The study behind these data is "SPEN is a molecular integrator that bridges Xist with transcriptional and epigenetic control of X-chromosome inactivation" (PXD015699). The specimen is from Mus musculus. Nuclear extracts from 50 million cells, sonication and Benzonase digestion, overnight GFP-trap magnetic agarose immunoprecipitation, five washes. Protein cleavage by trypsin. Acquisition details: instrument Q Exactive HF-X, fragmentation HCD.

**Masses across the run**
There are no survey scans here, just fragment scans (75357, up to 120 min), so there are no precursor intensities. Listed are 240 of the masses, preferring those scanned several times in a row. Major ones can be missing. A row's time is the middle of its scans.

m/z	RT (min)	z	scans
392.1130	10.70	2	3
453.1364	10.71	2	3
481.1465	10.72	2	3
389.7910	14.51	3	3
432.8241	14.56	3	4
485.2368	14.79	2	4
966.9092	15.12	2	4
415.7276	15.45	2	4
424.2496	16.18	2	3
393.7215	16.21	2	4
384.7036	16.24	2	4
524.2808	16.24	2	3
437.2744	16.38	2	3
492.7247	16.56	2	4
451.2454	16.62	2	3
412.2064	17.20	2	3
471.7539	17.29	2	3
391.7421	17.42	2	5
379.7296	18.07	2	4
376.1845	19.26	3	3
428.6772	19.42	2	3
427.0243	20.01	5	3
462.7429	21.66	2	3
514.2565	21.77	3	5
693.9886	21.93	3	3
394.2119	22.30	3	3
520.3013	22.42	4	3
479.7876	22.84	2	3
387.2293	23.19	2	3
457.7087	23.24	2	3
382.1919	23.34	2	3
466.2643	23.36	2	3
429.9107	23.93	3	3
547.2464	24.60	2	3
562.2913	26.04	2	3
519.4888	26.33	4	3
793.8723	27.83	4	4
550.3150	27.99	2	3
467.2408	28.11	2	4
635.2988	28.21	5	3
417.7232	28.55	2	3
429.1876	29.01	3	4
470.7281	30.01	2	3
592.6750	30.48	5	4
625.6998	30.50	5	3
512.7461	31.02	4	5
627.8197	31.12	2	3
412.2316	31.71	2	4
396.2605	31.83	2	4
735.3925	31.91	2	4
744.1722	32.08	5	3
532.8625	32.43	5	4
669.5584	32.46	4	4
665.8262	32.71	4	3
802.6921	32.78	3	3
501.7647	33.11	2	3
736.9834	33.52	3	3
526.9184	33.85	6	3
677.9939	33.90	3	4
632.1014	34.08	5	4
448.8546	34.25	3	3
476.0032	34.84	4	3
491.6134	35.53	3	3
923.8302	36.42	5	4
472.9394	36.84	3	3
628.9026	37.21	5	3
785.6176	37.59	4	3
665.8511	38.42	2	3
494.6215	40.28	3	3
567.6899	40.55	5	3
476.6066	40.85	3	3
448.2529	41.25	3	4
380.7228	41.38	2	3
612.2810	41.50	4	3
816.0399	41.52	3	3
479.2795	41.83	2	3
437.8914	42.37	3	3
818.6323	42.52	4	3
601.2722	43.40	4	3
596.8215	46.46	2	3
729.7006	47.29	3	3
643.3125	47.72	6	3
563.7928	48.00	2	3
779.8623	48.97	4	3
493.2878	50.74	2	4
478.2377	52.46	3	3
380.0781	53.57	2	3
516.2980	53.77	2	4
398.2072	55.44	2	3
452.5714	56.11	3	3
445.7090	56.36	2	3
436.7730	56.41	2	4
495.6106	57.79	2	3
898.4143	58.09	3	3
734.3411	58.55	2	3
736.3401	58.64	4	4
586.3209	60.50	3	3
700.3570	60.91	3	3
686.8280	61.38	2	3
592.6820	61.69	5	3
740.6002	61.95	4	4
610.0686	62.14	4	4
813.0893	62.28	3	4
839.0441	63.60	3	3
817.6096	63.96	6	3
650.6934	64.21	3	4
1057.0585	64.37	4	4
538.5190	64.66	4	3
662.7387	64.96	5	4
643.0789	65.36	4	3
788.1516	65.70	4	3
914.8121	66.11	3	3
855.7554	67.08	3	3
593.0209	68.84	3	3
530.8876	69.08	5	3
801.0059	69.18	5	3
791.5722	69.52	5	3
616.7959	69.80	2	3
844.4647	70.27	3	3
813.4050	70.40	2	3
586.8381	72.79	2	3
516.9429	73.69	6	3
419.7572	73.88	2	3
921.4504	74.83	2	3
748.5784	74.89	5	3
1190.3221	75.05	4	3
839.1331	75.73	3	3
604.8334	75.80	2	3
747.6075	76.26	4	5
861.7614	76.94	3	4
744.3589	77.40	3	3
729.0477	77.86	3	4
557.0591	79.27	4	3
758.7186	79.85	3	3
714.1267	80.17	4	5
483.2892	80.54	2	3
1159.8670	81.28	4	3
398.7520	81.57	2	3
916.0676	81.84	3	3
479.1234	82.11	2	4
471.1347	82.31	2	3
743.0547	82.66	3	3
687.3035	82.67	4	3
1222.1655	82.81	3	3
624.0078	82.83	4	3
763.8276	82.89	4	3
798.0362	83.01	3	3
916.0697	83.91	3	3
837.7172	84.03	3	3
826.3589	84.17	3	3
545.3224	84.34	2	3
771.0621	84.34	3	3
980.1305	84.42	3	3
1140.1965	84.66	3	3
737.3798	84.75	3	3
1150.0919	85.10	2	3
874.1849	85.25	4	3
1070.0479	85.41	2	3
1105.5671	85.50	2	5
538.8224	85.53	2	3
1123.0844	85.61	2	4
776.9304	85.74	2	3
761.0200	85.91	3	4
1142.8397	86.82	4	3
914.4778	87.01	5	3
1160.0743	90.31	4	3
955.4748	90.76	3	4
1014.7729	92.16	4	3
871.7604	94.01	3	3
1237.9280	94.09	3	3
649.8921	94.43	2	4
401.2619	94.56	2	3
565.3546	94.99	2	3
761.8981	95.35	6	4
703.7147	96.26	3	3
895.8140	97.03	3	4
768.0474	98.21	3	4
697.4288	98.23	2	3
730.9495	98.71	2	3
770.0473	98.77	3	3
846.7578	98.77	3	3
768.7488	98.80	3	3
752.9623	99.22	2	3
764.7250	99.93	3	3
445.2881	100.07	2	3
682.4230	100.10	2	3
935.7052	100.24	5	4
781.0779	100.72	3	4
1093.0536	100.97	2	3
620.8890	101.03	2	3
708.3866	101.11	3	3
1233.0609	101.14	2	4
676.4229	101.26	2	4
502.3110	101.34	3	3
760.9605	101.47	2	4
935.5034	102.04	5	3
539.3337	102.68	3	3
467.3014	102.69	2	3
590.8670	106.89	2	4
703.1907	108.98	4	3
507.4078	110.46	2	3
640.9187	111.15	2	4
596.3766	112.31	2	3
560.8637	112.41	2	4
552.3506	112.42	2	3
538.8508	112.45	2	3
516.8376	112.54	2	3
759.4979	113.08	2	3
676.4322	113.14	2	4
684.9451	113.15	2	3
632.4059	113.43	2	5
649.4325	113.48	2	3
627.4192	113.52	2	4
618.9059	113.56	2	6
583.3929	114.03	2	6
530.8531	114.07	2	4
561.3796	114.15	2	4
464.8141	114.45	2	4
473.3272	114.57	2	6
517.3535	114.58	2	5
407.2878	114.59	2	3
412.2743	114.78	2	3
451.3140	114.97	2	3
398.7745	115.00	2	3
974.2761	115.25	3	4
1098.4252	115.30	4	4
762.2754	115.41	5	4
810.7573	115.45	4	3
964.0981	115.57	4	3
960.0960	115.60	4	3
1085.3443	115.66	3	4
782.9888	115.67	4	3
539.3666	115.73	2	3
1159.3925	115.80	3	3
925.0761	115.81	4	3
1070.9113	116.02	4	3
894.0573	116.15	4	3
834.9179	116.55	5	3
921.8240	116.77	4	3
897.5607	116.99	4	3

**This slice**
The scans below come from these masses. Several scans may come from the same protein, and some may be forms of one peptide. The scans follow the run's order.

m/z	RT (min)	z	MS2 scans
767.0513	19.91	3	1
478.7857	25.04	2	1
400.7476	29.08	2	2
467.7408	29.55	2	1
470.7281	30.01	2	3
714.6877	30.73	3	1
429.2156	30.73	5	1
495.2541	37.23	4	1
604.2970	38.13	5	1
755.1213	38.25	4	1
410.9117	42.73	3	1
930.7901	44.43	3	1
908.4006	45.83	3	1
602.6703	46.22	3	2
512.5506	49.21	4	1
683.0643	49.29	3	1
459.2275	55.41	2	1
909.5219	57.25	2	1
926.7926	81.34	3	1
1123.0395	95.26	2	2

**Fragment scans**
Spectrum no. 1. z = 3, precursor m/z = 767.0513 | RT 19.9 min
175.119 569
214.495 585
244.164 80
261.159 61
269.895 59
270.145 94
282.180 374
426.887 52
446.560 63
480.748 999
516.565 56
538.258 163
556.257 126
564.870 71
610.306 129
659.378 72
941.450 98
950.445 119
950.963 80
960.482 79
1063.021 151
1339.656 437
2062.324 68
ID: APTIQTQAQREDGHRPNSHR
How sure: 0.90
Labelled peaks:
y1 +R 175.119
y5 610.306
y8 +GHR 960.482
y8++ 480.748
y9++ +D 538.258
b3 +APT 270.145
b12 1339.656
b17++ 950.963
b19++ +SH 1063.021
y16-NH3++ 950.445

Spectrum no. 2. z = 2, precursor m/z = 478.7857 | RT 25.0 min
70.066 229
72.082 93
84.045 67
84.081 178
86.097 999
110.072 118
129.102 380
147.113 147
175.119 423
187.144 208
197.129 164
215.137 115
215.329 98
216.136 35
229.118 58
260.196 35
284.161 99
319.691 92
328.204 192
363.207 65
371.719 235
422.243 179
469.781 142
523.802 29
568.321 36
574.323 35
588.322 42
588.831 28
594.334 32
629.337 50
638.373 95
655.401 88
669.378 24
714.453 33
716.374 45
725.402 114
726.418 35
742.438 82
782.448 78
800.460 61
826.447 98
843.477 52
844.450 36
ID: ITSPNIRR
How sure: 0.95
Labelled peaks:
y1 +R 175.119
y5 655.401
y5++ 328.204
y6 +S 742.438
y6++ 371.719
y7 +T 843.477
y7++ 422.243
b2 +IT 215.137
b7 782.448
y5-NH3 638.373
y5-NH3++ 319.691
y6-NH3 725.402
y6-NH3++ 363.207
y7-NH3 826.447
b2-H2O 197.129
b3-H2O 284.161
a2 187.144
p-H2O++ 469.781
Imm-P 70.066
Imm-L/I 86.097

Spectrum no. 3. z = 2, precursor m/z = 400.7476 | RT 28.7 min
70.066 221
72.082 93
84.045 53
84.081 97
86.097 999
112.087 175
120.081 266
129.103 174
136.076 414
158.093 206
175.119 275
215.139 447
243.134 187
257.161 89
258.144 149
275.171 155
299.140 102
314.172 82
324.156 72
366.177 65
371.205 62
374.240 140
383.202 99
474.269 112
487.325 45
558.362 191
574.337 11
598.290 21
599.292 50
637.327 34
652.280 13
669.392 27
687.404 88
ID: LEAIVQK
How sure: 0.99
Labelled peaks:
y2 +QK 275.171
y3 +V 374.240
y4 +I 487.325
y5 +A 558.362
y6 +E 687.404
b2 +LE 243.134
b3 +A 314.172
y1-H2O 129.103
y2-H2O 257.161
y2-NH3 258.144
y6-H2O 669.392
a2 215.139
Imm-V 72.082
Imm-E-H2O 84.045
Imm-K-NH3 84.081
Imm-L/I 86.097

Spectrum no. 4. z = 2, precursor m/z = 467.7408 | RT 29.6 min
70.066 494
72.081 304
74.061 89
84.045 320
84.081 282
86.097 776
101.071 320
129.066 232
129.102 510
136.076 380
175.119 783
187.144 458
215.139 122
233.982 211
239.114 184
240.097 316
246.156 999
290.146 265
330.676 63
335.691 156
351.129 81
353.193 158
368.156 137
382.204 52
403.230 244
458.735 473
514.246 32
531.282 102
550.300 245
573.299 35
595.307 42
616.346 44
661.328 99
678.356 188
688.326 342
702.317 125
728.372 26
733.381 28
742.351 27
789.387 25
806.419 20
ID: QQQFLDR
How sure: 0.99
Labelled peaks:
y1 +R 175.119
y2 +D 290.146
y3 +L 403.230
y4 +F 550.300
y5 +Q 678.356
y6 +Q 806.419
y5-NH3 661.328
y5-H2O++ 330.676
y6-NH3 789.387
b2-H2O 239.114
b2-NH3 240.097
b3-NH3 368.156
b4-H2O 514.246
b6-H2O 742.351
a1 101.071
p-H2O++ 458.735
Imm-Q-NH3 84.045
Imm-L/I 86.097

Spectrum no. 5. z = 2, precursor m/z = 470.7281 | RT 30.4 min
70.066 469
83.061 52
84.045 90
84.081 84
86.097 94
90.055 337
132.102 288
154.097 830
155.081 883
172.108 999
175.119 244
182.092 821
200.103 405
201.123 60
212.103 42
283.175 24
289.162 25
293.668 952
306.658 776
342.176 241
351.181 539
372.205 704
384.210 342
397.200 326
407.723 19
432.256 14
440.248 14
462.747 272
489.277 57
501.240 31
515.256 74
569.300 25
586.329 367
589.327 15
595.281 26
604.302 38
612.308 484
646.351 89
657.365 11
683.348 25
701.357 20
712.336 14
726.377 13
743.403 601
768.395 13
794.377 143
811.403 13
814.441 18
ID: DLPNPDNR
How sure: 0.90
Labelled peaks:
y1 +R 175.119
y2 +N 289.162
y4 +PD 501.240
y6 +PN 712.336
a2 201.123
Imm-P 70.066
Imm-L/I 86.097

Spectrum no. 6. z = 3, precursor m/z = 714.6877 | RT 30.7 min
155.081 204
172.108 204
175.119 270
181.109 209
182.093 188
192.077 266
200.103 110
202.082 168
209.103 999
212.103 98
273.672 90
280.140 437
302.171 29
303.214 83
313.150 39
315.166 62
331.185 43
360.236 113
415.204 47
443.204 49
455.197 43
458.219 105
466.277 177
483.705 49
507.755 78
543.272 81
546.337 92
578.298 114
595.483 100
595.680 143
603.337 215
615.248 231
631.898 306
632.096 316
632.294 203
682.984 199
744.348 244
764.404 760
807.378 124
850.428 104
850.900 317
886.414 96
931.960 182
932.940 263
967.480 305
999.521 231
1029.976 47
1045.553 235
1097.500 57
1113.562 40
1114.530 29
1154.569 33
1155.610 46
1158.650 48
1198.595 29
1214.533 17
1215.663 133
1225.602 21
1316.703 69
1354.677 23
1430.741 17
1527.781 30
ID: AHAYGDPNTGLNSQLHYKR
How sure: 0.99
Labelled peaks:
y1 +R 175.119
y2 +K 303.214
y3 +Y 466.277
y4 +H 603.337
y4++ 302.171
y8 1045.553
y10 +GL 1215.663
y11 +T 1316.703
y12 +N 1430.741
y13++ +P 764.404
y15++ +GD 850.428
y16++ +Y 931.960
y17++ +A 967.480
b2 +AH 209.103
b3 +A 280.140
b4 +Y 443.204
b6 +GD 615.248
b11 1097.500
b9-H2O++ 455.197
b10-H2O++ 483.705
a2 181.109
internal NS 202.082
internal PN 212.103
internal PNT 313.150
internal LNS 315.166

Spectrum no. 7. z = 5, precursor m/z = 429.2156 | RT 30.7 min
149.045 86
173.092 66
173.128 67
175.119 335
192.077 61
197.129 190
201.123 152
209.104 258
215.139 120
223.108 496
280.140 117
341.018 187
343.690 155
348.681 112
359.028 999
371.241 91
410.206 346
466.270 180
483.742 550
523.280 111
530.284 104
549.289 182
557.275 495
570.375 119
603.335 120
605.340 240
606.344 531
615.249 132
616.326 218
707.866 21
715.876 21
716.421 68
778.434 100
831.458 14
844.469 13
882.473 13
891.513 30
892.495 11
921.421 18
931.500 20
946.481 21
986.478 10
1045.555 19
The same neutral mass as scan 6, at another charge and at about the same time. Shared peaks include that scan's b2, b3, b6, y1, y3, y4 and y8.
ID: AHAYGDPNTGLNSQLHYKR
How sure: 0.99
Labelled peaks:
y1 +R 175.119
y3 +YK 466.270
y4 +H 603.335
y5 +L 716.421
y6 +Q 844.469
y7 +S 931.500
y8 +N 1045.555
y8++ 523.280
y12++ 715.876
b2 +AH 209.104
b3 +A 280.140
b6 +YGD 615.249

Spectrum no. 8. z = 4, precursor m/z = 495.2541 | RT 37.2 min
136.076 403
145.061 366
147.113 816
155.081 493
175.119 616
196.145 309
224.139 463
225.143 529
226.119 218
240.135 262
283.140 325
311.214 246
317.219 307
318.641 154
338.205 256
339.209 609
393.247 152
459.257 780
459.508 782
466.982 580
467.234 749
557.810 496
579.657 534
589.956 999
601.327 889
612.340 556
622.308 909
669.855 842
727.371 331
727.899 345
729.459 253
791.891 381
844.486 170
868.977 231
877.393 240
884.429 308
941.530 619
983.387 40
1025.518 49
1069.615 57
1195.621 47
ID: LPGQEDHSSQNPLIMRR
How sure: 0.99
Labelled peaks:
y1 +R 175.119
y6++ 393.247
y9++ +SQN 557.810
y10++ +S 601.327
y11++ +H 669.855
y12++ +D 727.371
y13++ +E 791.891
y15++ +GQ 884.429
y15+++ 589.956
y16+++ +P 622.308
y16++++ 466.982
internal PGQ 283.140
y16++++ M+1 467.234

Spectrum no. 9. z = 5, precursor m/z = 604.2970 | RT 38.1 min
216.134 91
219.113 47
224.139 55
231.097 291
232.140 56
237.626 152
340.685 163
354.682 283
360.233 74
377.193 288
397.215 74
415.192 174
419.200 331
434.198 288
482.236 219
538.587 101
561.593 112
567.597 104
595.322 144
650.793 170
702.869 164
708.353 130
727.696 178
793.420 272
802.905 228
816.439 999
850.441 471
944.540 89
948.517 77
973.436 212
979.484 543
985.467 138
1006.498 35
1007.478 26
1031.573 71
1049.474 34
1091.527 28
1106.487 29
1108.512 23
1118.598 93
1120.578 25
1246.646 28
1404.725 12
ID: RYGPPHEPDGHGLAESAQSSKPSNVMLR
How sure: 0.99
Labelled peaks:
y7 816.439
y8 +K 944.540
y9 +S 1031.573
y10 +S 1118.598
y11 +Q 1246.646
y13 +SA 1404.725
y13++ 702.869
y15++ +AE 802.905
y21+++ 727.696
b3 +RYG 377.193
b4++ +P 237.626
b6 +PH 708.353
b6++ 354.682
b7++ +E 419.200
b9 +PD 1049.474
b10 +G 1106.487
b11+++ +H 415.192
b12++ +G 650.793
b12+++ 434.198
b15+++ +LAE 538.587
b16+++ +S 567.597
y16-H2O++ 850.441
p+++ 1006.498
internal SK 216.134
Likely also present: TEEGPTLSYGR, 2+, precursor 605.29. Ions: b2 231.097, y2 232.140, y4 482.236, y5 595.322, y7 793.420, y9 979.484

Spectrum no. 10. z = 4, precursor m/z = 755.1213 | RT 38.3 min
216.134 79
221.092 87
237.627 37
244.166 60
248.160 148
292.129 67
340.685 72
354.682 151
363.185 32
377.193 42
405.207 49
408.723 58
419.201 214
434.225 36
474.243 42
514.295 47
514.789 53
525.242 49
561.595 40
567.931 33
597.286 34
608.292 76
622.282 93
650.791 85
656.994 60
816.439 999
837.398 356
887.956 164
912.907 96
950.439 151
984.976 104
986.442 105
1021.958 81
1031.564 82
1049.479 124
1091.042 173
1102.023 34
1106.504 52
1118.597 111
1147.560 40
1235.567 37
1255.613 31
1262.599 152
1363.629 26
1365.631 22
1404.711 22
The same neutral mass as scan 9, at another charge and at about the same time. The peaks in common include scan 9's b7++, b9, b10, b12++, y7, y9, y10 and y13.
ID: RYGPPHEPDGHGLAESAQSSKPSNVMLR
How sure: 0.90
Labelled peaks:
y7 816.439
y7++ 408.723
y9 +SK 1031.564
y10 +S 1118.597
y13 +SAQ 1404.711
y17++ 887.956
y19+++ +GH 656.994
y21++ +PD 1091.042
b3 +RYG 377.193
b4 +P 474.243
b4++ 237.627
b6++ +PH 354.682
b7 +E 837.398
b7++ 419.201
b9 +PD 1049.479
b9++ 525.242
b10 +G 1106.504
b11++ +H 622.282
b12++ +G 650.791
b18++ 950.439
b26++ 1365.631
internal SK 216.134
internal YG 221.092

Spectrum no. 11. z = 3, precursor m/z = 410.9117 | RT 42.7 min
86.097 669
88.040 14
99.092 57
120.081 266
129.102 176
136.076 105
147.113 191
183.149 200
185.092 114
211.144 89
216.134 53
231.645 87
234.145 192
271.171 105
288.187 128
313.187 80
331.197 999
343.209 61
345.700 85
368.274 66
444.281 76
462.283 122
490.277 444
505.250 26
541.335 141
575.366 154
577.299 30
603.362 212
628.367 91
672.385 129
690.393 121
ID: VRSFISPIPSK
How sure: 0.99
Labelled peaks:
y1 +K 147.113
y2 +S 234.145
y3 +P 331.197
y4 +I 444.281
y5 +P 541.335
y5++ 271.171
y6 +S 628.367
b3 +VRS 343.209
b4 +F 490.277
b5 +I 603.362
b6 +S 690.393
b6++ 345.700
y1-H2O 129.102
y2-H2O 216.134
y3-H2O 313.187
b2-NH3++ 120.081
b6-H2O 672.385
a4 462.283
a5 575.366
internal PI-CO 183.149
internal SP 185.092
internal PI 211.144
Imm-L/I 86.097

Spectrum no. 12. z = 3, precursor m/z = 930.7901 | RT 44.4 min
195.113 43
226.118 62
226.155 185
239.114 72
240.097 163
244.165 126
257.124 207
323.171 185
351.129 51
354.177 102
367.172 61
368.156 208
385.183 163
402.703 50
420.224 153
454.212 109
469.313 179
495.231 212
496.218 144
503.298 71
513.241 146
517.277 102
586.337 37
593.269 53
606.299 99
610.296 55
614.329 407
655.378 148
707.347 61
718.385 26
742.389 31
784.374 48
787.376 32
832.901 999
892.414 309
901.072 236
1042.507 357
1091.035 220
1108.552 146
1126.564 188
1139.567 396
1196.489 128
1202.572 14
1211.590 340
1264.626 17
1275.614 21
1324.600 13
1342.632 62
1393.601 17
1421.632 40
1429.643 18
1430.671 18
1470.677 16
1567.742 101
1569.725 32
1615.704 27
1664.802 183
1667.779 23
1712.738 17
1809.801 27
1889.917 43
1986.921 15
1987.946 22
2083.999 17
ID: QQQQPPPPPQPPQMPEGSADGEPKPK
How sure: 0.99
Labelled peaks:
y2 +PK 244.165
y4 +PK 469.313
y6 +GE 655.378
y12 1211.590
y12++ 606.299
y13 +M 1342.632
y14 +Q 1470.677
y15 +P 1567.742
y15++ 784.374
y16 +P 1664.802
y16++ 832.901
y18 +PQ 1889.917
y20 +PP 2083.999
y20++ 1042.507
y21++ +P 1091.035
y22++ +P 1139.567
b2 +QQ 257.124
b3 +Q 385.183
b4 +Q 513.241
b5 +P 610.296
b6 +P 707.347
b10 1126.564
y2-H2O 226.155
b2-H2O 239.114
b2-NH3 240.097
b3-H2O 367.172
b3-NH3 368.156
b4-H2O 495.231
b4-NH3 496.218
b5-NH3 593.269
b7-NH3 787.376
b10-H2O 1108.552
internal PP 195.113
internal QP 226.118
internal QPP 323.171
internal QQP 354.177
internal QPPP 420.224
internal PPQM 454.212
internal PPPPQ 517.277
internal PPPPPQ 614.329

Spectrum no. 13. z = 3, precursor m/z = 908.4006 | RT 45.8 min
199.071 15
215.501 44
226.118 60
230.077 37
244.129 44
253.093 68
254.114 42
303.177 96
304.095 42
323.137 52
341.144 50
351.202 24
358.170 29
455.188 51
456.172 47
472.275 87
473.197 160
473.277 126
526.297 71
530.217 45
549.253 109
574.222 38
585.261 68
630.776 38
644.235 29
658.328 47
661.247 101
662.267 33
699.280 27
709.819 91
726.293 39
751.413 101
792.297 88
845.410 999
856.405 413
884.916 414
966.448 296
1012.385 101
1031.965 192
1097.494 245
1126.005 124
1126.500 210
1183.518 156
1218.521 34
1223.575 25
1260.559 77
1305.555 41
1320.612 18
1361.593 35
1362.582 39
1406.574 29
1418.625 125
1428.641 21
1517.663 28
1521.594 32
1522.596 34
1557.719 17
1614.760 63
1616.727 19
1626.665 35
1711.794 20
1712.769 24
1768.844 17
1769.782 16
ID: NDKDGMMYGPPVGTYHDPSTQEAGR
How sure: 0.99
Labelled peaks:
y3 +AGR 303.177
y8 845.410
y10 +HD 1097.494
y10++ 549.253
y11 +Y 1260.559
y11++ 630.776
y12 +T 1361.593
y13 +G 1418.625
y13++ 709.819
y15 +PV 1614.760
y16 +P 1711.794
y16++ 856.405
y17 +G 1768.844
y17++ 884.916
y18++ +Y 966.448
y19++ +M 1031.965
y21++ +GM 1126.005
y22++ +D 1183.518
b2 +ND 230.077
b3 +K 358.170
b4 +D 473.197
b5 +G 530.217
b7 +MM 792.297
b9 +YG 1012.385
b12 +PPV 1305.555
b13 +G 1362.582
b3-NH3 341.144
b4-H2O 455.188
b4-NH3 456.172
b6-NH3 644.235
internal DK 244.129
internal HD 253.093
internal DGM 304.095
internal GPPV 351.202
y21++ M+1 1126.500

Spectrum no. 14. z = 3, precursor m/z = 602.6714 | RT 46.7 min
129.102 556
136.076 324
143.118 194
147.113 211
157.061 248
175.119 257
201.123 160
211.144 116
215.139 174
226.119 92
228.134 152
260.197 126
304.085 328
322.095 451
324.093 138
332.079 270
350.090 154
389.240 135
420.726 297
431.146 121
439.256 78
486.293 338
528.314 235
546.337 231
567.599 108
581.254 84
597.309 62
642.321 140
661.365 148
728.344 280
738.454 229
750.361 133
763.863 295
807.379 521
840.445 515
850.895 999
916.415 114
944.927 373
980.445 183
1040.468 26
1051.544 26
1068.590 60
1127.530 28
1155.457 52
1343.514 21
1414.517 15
ID: TKQAVPIVEPQEPEIK
How sure: 0.90
Labelled peaks:
y1 +K 147.113
y2 +I 260.197
y3 +E 389.240
y4 +P 486.293
y7 +PQE 840.445
y7++ 420.726
b5 528.314
b7 +PI 738.454
y1-H2O 129.102
internal PIVE 439.256
internal PQEPE 581.254

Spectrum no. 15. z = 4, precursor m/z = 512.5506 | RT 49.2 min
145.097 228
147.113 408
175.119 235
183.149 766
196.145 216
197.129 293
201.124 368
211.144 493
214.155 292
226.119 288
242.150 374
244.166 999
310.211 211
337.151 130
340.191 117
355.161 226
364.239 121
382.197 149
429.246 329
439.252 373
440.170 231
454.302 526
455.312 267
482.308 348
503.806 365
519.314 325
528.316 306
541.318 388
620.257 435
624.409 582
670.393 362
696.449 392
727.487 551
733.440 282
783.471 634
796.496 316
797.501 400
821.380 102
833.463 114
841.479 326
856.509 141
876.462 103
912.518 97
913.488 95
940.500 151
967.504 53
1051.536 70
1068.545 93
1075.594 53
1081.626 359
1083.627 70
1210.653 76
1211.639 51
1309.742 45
Against scan 14, the neutral mass is about 241.18 Da heavier. Recurring here: that scan's b5 and y1. Shifted by that mass, divided by the ion's charge: that scan's y7 to 1081.626 (y9 here), y7++ to 541.318 (y9++ here).
ID: TKQAVPIVEPQEPEIKLK
How sure: 0.90
Labelled peaks:
y1 +K 147.113
y6++ 364.239
y7 +E 856.509
y9 +PQ 1081.626
y9++ 541.318
y10 +E 1210.653
y11 +V 1309.742
b4 429.246
b5 +V 528.316

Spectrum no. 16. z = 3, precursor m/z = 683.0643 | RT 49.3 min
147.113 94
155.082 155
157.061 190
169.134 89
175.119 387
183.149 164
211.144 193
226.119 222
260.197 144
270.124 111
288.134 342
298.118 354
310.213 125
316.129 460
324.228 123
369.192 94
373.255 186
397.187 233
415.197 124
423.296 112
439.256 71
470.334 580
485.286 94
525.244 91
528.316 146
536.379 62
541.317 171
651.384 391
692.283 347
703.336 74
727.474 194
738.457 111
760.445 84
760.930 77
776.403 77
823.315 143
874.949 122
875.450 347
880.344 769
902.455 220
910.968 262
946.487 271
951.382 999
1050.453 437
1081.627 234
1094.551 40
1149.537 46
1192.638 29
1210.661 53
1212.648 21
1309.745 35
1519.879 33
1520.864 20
Same neutral mass as scan 15, at another charge and at about the same time. Recurring here: that scan's b5, y1, y9, y9++, y10 and y11.
ID: TKQAVPIVEPQEPEIKLK
How sure: 0.90
Labelled peaks:
y1 +K 147.113
y2 +L 260.197
y6 727.474
y9 +PQE 1081.627
y9++ 541.317
y10 +E 1210.661
y11 +V 1309.745
y13 +PI 1519.879
y13++ 760.445
b5 528.316
b7 +PI 738.457

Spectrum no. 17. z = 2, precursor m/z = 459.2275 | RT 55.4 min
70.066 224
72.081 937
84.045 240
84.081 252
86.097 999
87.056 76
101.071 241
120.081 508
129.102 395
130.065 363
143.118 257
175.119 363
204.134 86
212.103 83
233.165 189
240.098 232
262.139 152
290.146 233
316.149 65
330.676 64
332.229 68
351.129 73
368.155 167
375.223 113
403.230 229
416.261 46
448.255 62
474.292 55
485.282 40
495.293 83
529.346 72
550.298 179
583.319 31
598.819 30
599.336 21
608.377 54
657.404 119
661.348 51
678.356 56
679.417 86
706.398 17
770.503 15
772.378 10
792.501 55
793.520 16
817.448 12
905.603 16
Relative to scan 4, the neutral mass is about 17.03 Da lighter. The peaks in common include that scan's y1, y2, y3, y4 and y5.
ID: [Gln->pyro-Glu]-QQQFLDR
How sure: 0.99
Labelled peaks:
y1 +R 175.119
y2 +D 290.146
y3 +L 403.230
y4 +F 550.298
y5 +Q 678.356
b2 +[Gln->pyro-Glu]-QQ 240.098
b3 +Q 368.155
y5-H2O++ 330.676
b3-NH3 351.129
a1 84.045
a2 212.103
Imm-L/I 86.097
Imm-Q 101.071
Imm-F 120.081
Likely also present: VANVSLLALYKGK, 3+, precursor 459.28. Ions: y2 204.134, y3 332.229, y4 495.293, y5 608.377, y6 679.417, y7 792.501

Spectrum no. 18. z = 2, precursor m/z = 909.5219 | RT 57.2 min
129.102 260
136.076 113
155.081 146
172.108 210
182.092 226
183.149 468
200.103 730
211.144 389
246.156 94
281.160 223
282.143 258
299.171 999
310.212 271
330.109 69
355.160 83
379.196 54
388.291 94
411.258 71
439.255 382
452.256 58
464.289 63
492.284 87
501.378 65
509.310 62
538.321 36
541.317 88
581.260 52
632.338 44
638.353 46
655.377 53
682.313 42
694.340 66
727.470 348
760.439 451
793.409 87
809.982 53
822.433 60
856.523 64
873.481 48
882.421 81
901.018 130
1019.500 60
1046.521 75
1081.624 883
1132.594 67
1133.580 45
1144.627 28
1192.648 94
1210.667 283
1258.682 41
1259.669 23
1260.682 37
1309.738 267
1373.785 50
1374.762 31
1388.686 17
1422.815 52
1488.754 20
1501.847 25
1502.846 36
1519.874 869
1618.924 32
Compared with scan 16, this peptide measures about 229.14 Da lighter. Shared peaks include scan 16's y6, y9, y9++, y10, y11, y13 and y13++. Shifted by that mass: that scan's b5 to 299.171 (b3 here), b7 to 509.310 (b5 here).
ID: QAVPIVEPQEPEIKLK
How sure: 0.99
Labelled peaks:
y3 +KLK 388.291
y4 +I 501.378
y6 +PE 727.470
y7 +E 856.523
y9 +PQ 1081.624
y9++ 541.317
y10 +E 1210.667
y11 +V 1309.738
y11++ 655.377
y12 +I 1422.815
y13 +P 1519.874
y13++ 760.439
y14 +V 1618.924
y14++ 809.982
b2 +QA 200.103
b3 +V 299.171
b5 +PI 509.310
y1-H2O 129.102
y10-H2O 1192.648
y13-H2O 1501.847
y13-NH3 1502.846
b2-H2O 182.092
b3-H2O 281.160
b3-NH3 282.143
b4-NH3 379.196
b5-NH3 492.284
a2 172.108
p-NH3++ 901.018
internal PI-CO 183.149
internal PI 211.144
internal VPI 310.212
internal EPQ 355.160
internal PIVE 439.255
internal PQEPE 581.260
internal PQEPEI 694.340

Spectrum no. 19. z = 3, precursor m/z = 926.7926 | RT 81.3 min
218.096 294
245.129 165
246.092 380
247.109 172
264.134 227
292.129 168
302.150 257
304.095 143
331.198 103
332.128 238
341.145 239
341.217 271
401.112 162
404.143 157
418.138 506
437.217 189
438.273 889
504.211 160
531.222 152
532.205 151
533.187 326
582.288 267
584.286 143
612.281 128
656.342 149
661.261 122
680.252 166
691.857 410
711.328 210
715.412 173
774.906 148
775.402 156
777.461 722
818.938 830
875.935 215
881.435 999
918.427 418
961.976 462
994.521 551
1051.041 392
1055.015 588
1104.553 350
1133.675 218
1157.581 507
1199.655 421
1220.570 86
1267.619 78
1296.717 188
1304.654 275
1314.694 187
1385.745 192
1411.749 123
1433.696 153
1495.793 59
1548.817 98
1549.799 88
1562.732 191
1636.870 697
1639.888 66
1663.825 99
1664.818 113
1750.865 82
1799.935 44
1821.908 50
ID: NMGDLFGPFYPQDYAATLPKNPPPK
How sure: 0.99
Labelled peaks:
y3 +PPK 341.217
y4 +P 438.273
y7 +PKN 777.461
y11 1133.675
y12 +Y 1296.717
y13 +D 1411.749
y15 +PQ 1636.870
y15++ 818.938
y16 +Y 1799.935
y19++ +GPF 1051.041
b2 +NM 246.092
b4 +GD 418.138
b5 +L 531.222
b4-NH3 401.112
b6-NH3 661.261
a2 218.096
internal FGP 302.150
internal MGD 304.095
internal PQD 341.145
internal YPQD 504.211
Likely also present: QYEEFYIGLEGSFGSK, 2+, precursor 927.43. Ions: b2 292.129, y6 582.288, y7 711.328, y9 881.435, y10 994.521, y11 1157.581, y12 1304.654, y13 1433.696, y14 1562.732

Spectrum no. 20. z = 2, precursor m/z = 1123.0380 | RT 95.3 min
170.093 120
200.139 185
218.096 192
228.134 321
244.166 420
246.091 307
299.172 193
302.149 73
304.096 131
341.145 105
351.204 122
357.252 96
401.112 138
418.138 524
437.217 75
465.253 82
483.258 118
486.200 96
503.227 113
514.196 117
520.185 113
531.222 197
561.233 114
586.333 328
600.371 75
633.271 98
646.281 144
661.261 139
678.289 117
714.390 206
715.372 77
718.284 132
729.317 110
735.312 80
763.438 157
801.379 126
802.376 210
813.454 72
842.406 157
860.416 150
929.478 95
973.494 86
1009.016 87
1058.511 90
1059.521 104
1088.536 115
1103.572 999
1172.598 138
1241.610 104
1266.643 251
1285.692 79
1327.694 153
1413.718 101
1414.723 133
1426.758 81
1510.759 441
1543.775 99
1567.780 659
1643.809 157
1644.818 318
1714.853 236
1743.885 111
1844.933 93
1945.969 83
Relative to scan 19, the neutral mass is about 533.29 Da lighter. The peaks in common include that scan's b2, b4 and b5. Moved by the same mass: scan 19's y7 to 244.166 (y2 here), y11 to 600.371 (y6 here), y12 to 763.438 (y7 here), y15 to 1103.572 (y10 here), y16 to 1266.643 (y11 here).
ID: NMGDLFGPFYPQDYAATLPK
How sure: 0.99
Labelled peaks:
y2 +PK 244.166
y3 +L 357.252
y6 +AAT 600.371
y7 +Y 763.438
y10 +PQD 1103.572
y11 +Y 1266.643
y13 +PF 1510.759
y14 +G 1567.780
y15 +F 1714.853
b2 +NM 246.091
b4 +GD 418.138
b5 +L 531.222
b6 +F 678.289
b7 +G 735.312
b4-NH3 401.112
b5-NH3 514.196
b6-NH3 661.261
b7-NH3 718.284
a2 218.096
a5 503.227
internal FGP 302.149
internal MGD 304.096
internal PQD 341.145
internal PQDYAA 646.281
Likely also present: NLATTVTEEILEKSFSEFGK, 2+, precursor 1122.08. Ions: b2 228.134, b3 299.172, y3 351.204, y7 801.379, y8 929.478, y9 1058.511, y12 1413.718, y14 1643.809

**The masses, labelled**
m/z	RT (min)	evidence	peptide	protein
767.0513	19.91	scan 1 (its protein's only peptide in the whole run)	APTIQTQAQREDGHRPNSHR	Paf1 (rests on one peptide)
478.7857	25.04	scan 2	ITSPNIRR	Tcf20
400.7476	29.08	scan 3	LEAIVQK	Tcf20 (or a close relative)
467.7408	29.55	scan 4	QQQFLDR	Tcf20
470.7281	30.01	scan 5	DLPNPDNR	Tcf20
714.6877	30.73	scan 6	AHAYGDPNTGLNSQLHYKR	Tcf20
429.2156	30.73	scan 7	AHAYGDPNTGLNSQLHYKR	Tcf20
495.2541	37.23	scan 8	LPGQEDHSSQNPLIMRR	Tcf20
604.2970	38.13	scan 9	RYGPPHEPDGHGLAESAQSSKPSNVMLR	Tcf20
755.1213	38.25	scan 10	RYGPPHEPDGHGLAESAQSSKPSNVMLR	Tcf20
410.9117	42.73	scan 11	VRSFISPIPSK	Tcf20
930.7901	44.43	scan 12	QQQQPPPPPQPPQMPEGSADGEPKPK	Tcf20
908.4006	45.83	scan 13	NDKDGMMYGPPVGTYHDPSTQEAGR	Tcf20
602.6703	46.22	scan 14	TKQAVPIVEPQEPEIK	Tcf20
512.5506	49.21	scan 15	TKQAVPIVEPQEPEIKLK	Tcf20
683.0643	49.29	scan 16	TKQAVPIVEPQEPEIKLK	Tcf20
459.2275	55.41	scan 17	[Gln->pyro-Glu]-QQQFLDR	Tcf20
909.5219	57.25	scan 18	QAVPIVEPQEPEIKLK	Tcf20
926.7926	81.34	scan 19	NMGDLFGPFYPQDYAATLPKNPPPK	Tcf20
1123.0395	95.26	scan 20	NMGDLFGPFYPQDYAATLPK	Tcf20

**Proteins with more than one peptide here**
- Scans 2, 3, 4, 5, 6, 7, 8, 9, 10, 11, 12, 13, 14, 15, 16, 17, 18, 19 and 20: 15 peptides of Transcription factor 20 (Tcf20, Q9EPQ8). These scans cover residues 1097-1115, 1153-1159, 1166-1190, 1239-1283, 1285-1295, 1347-1354, 1380-1394, 1581-1606, 1626-1643 and 1744-1768 of its 1987 residues. 1 of the peptides could also come from a close relative.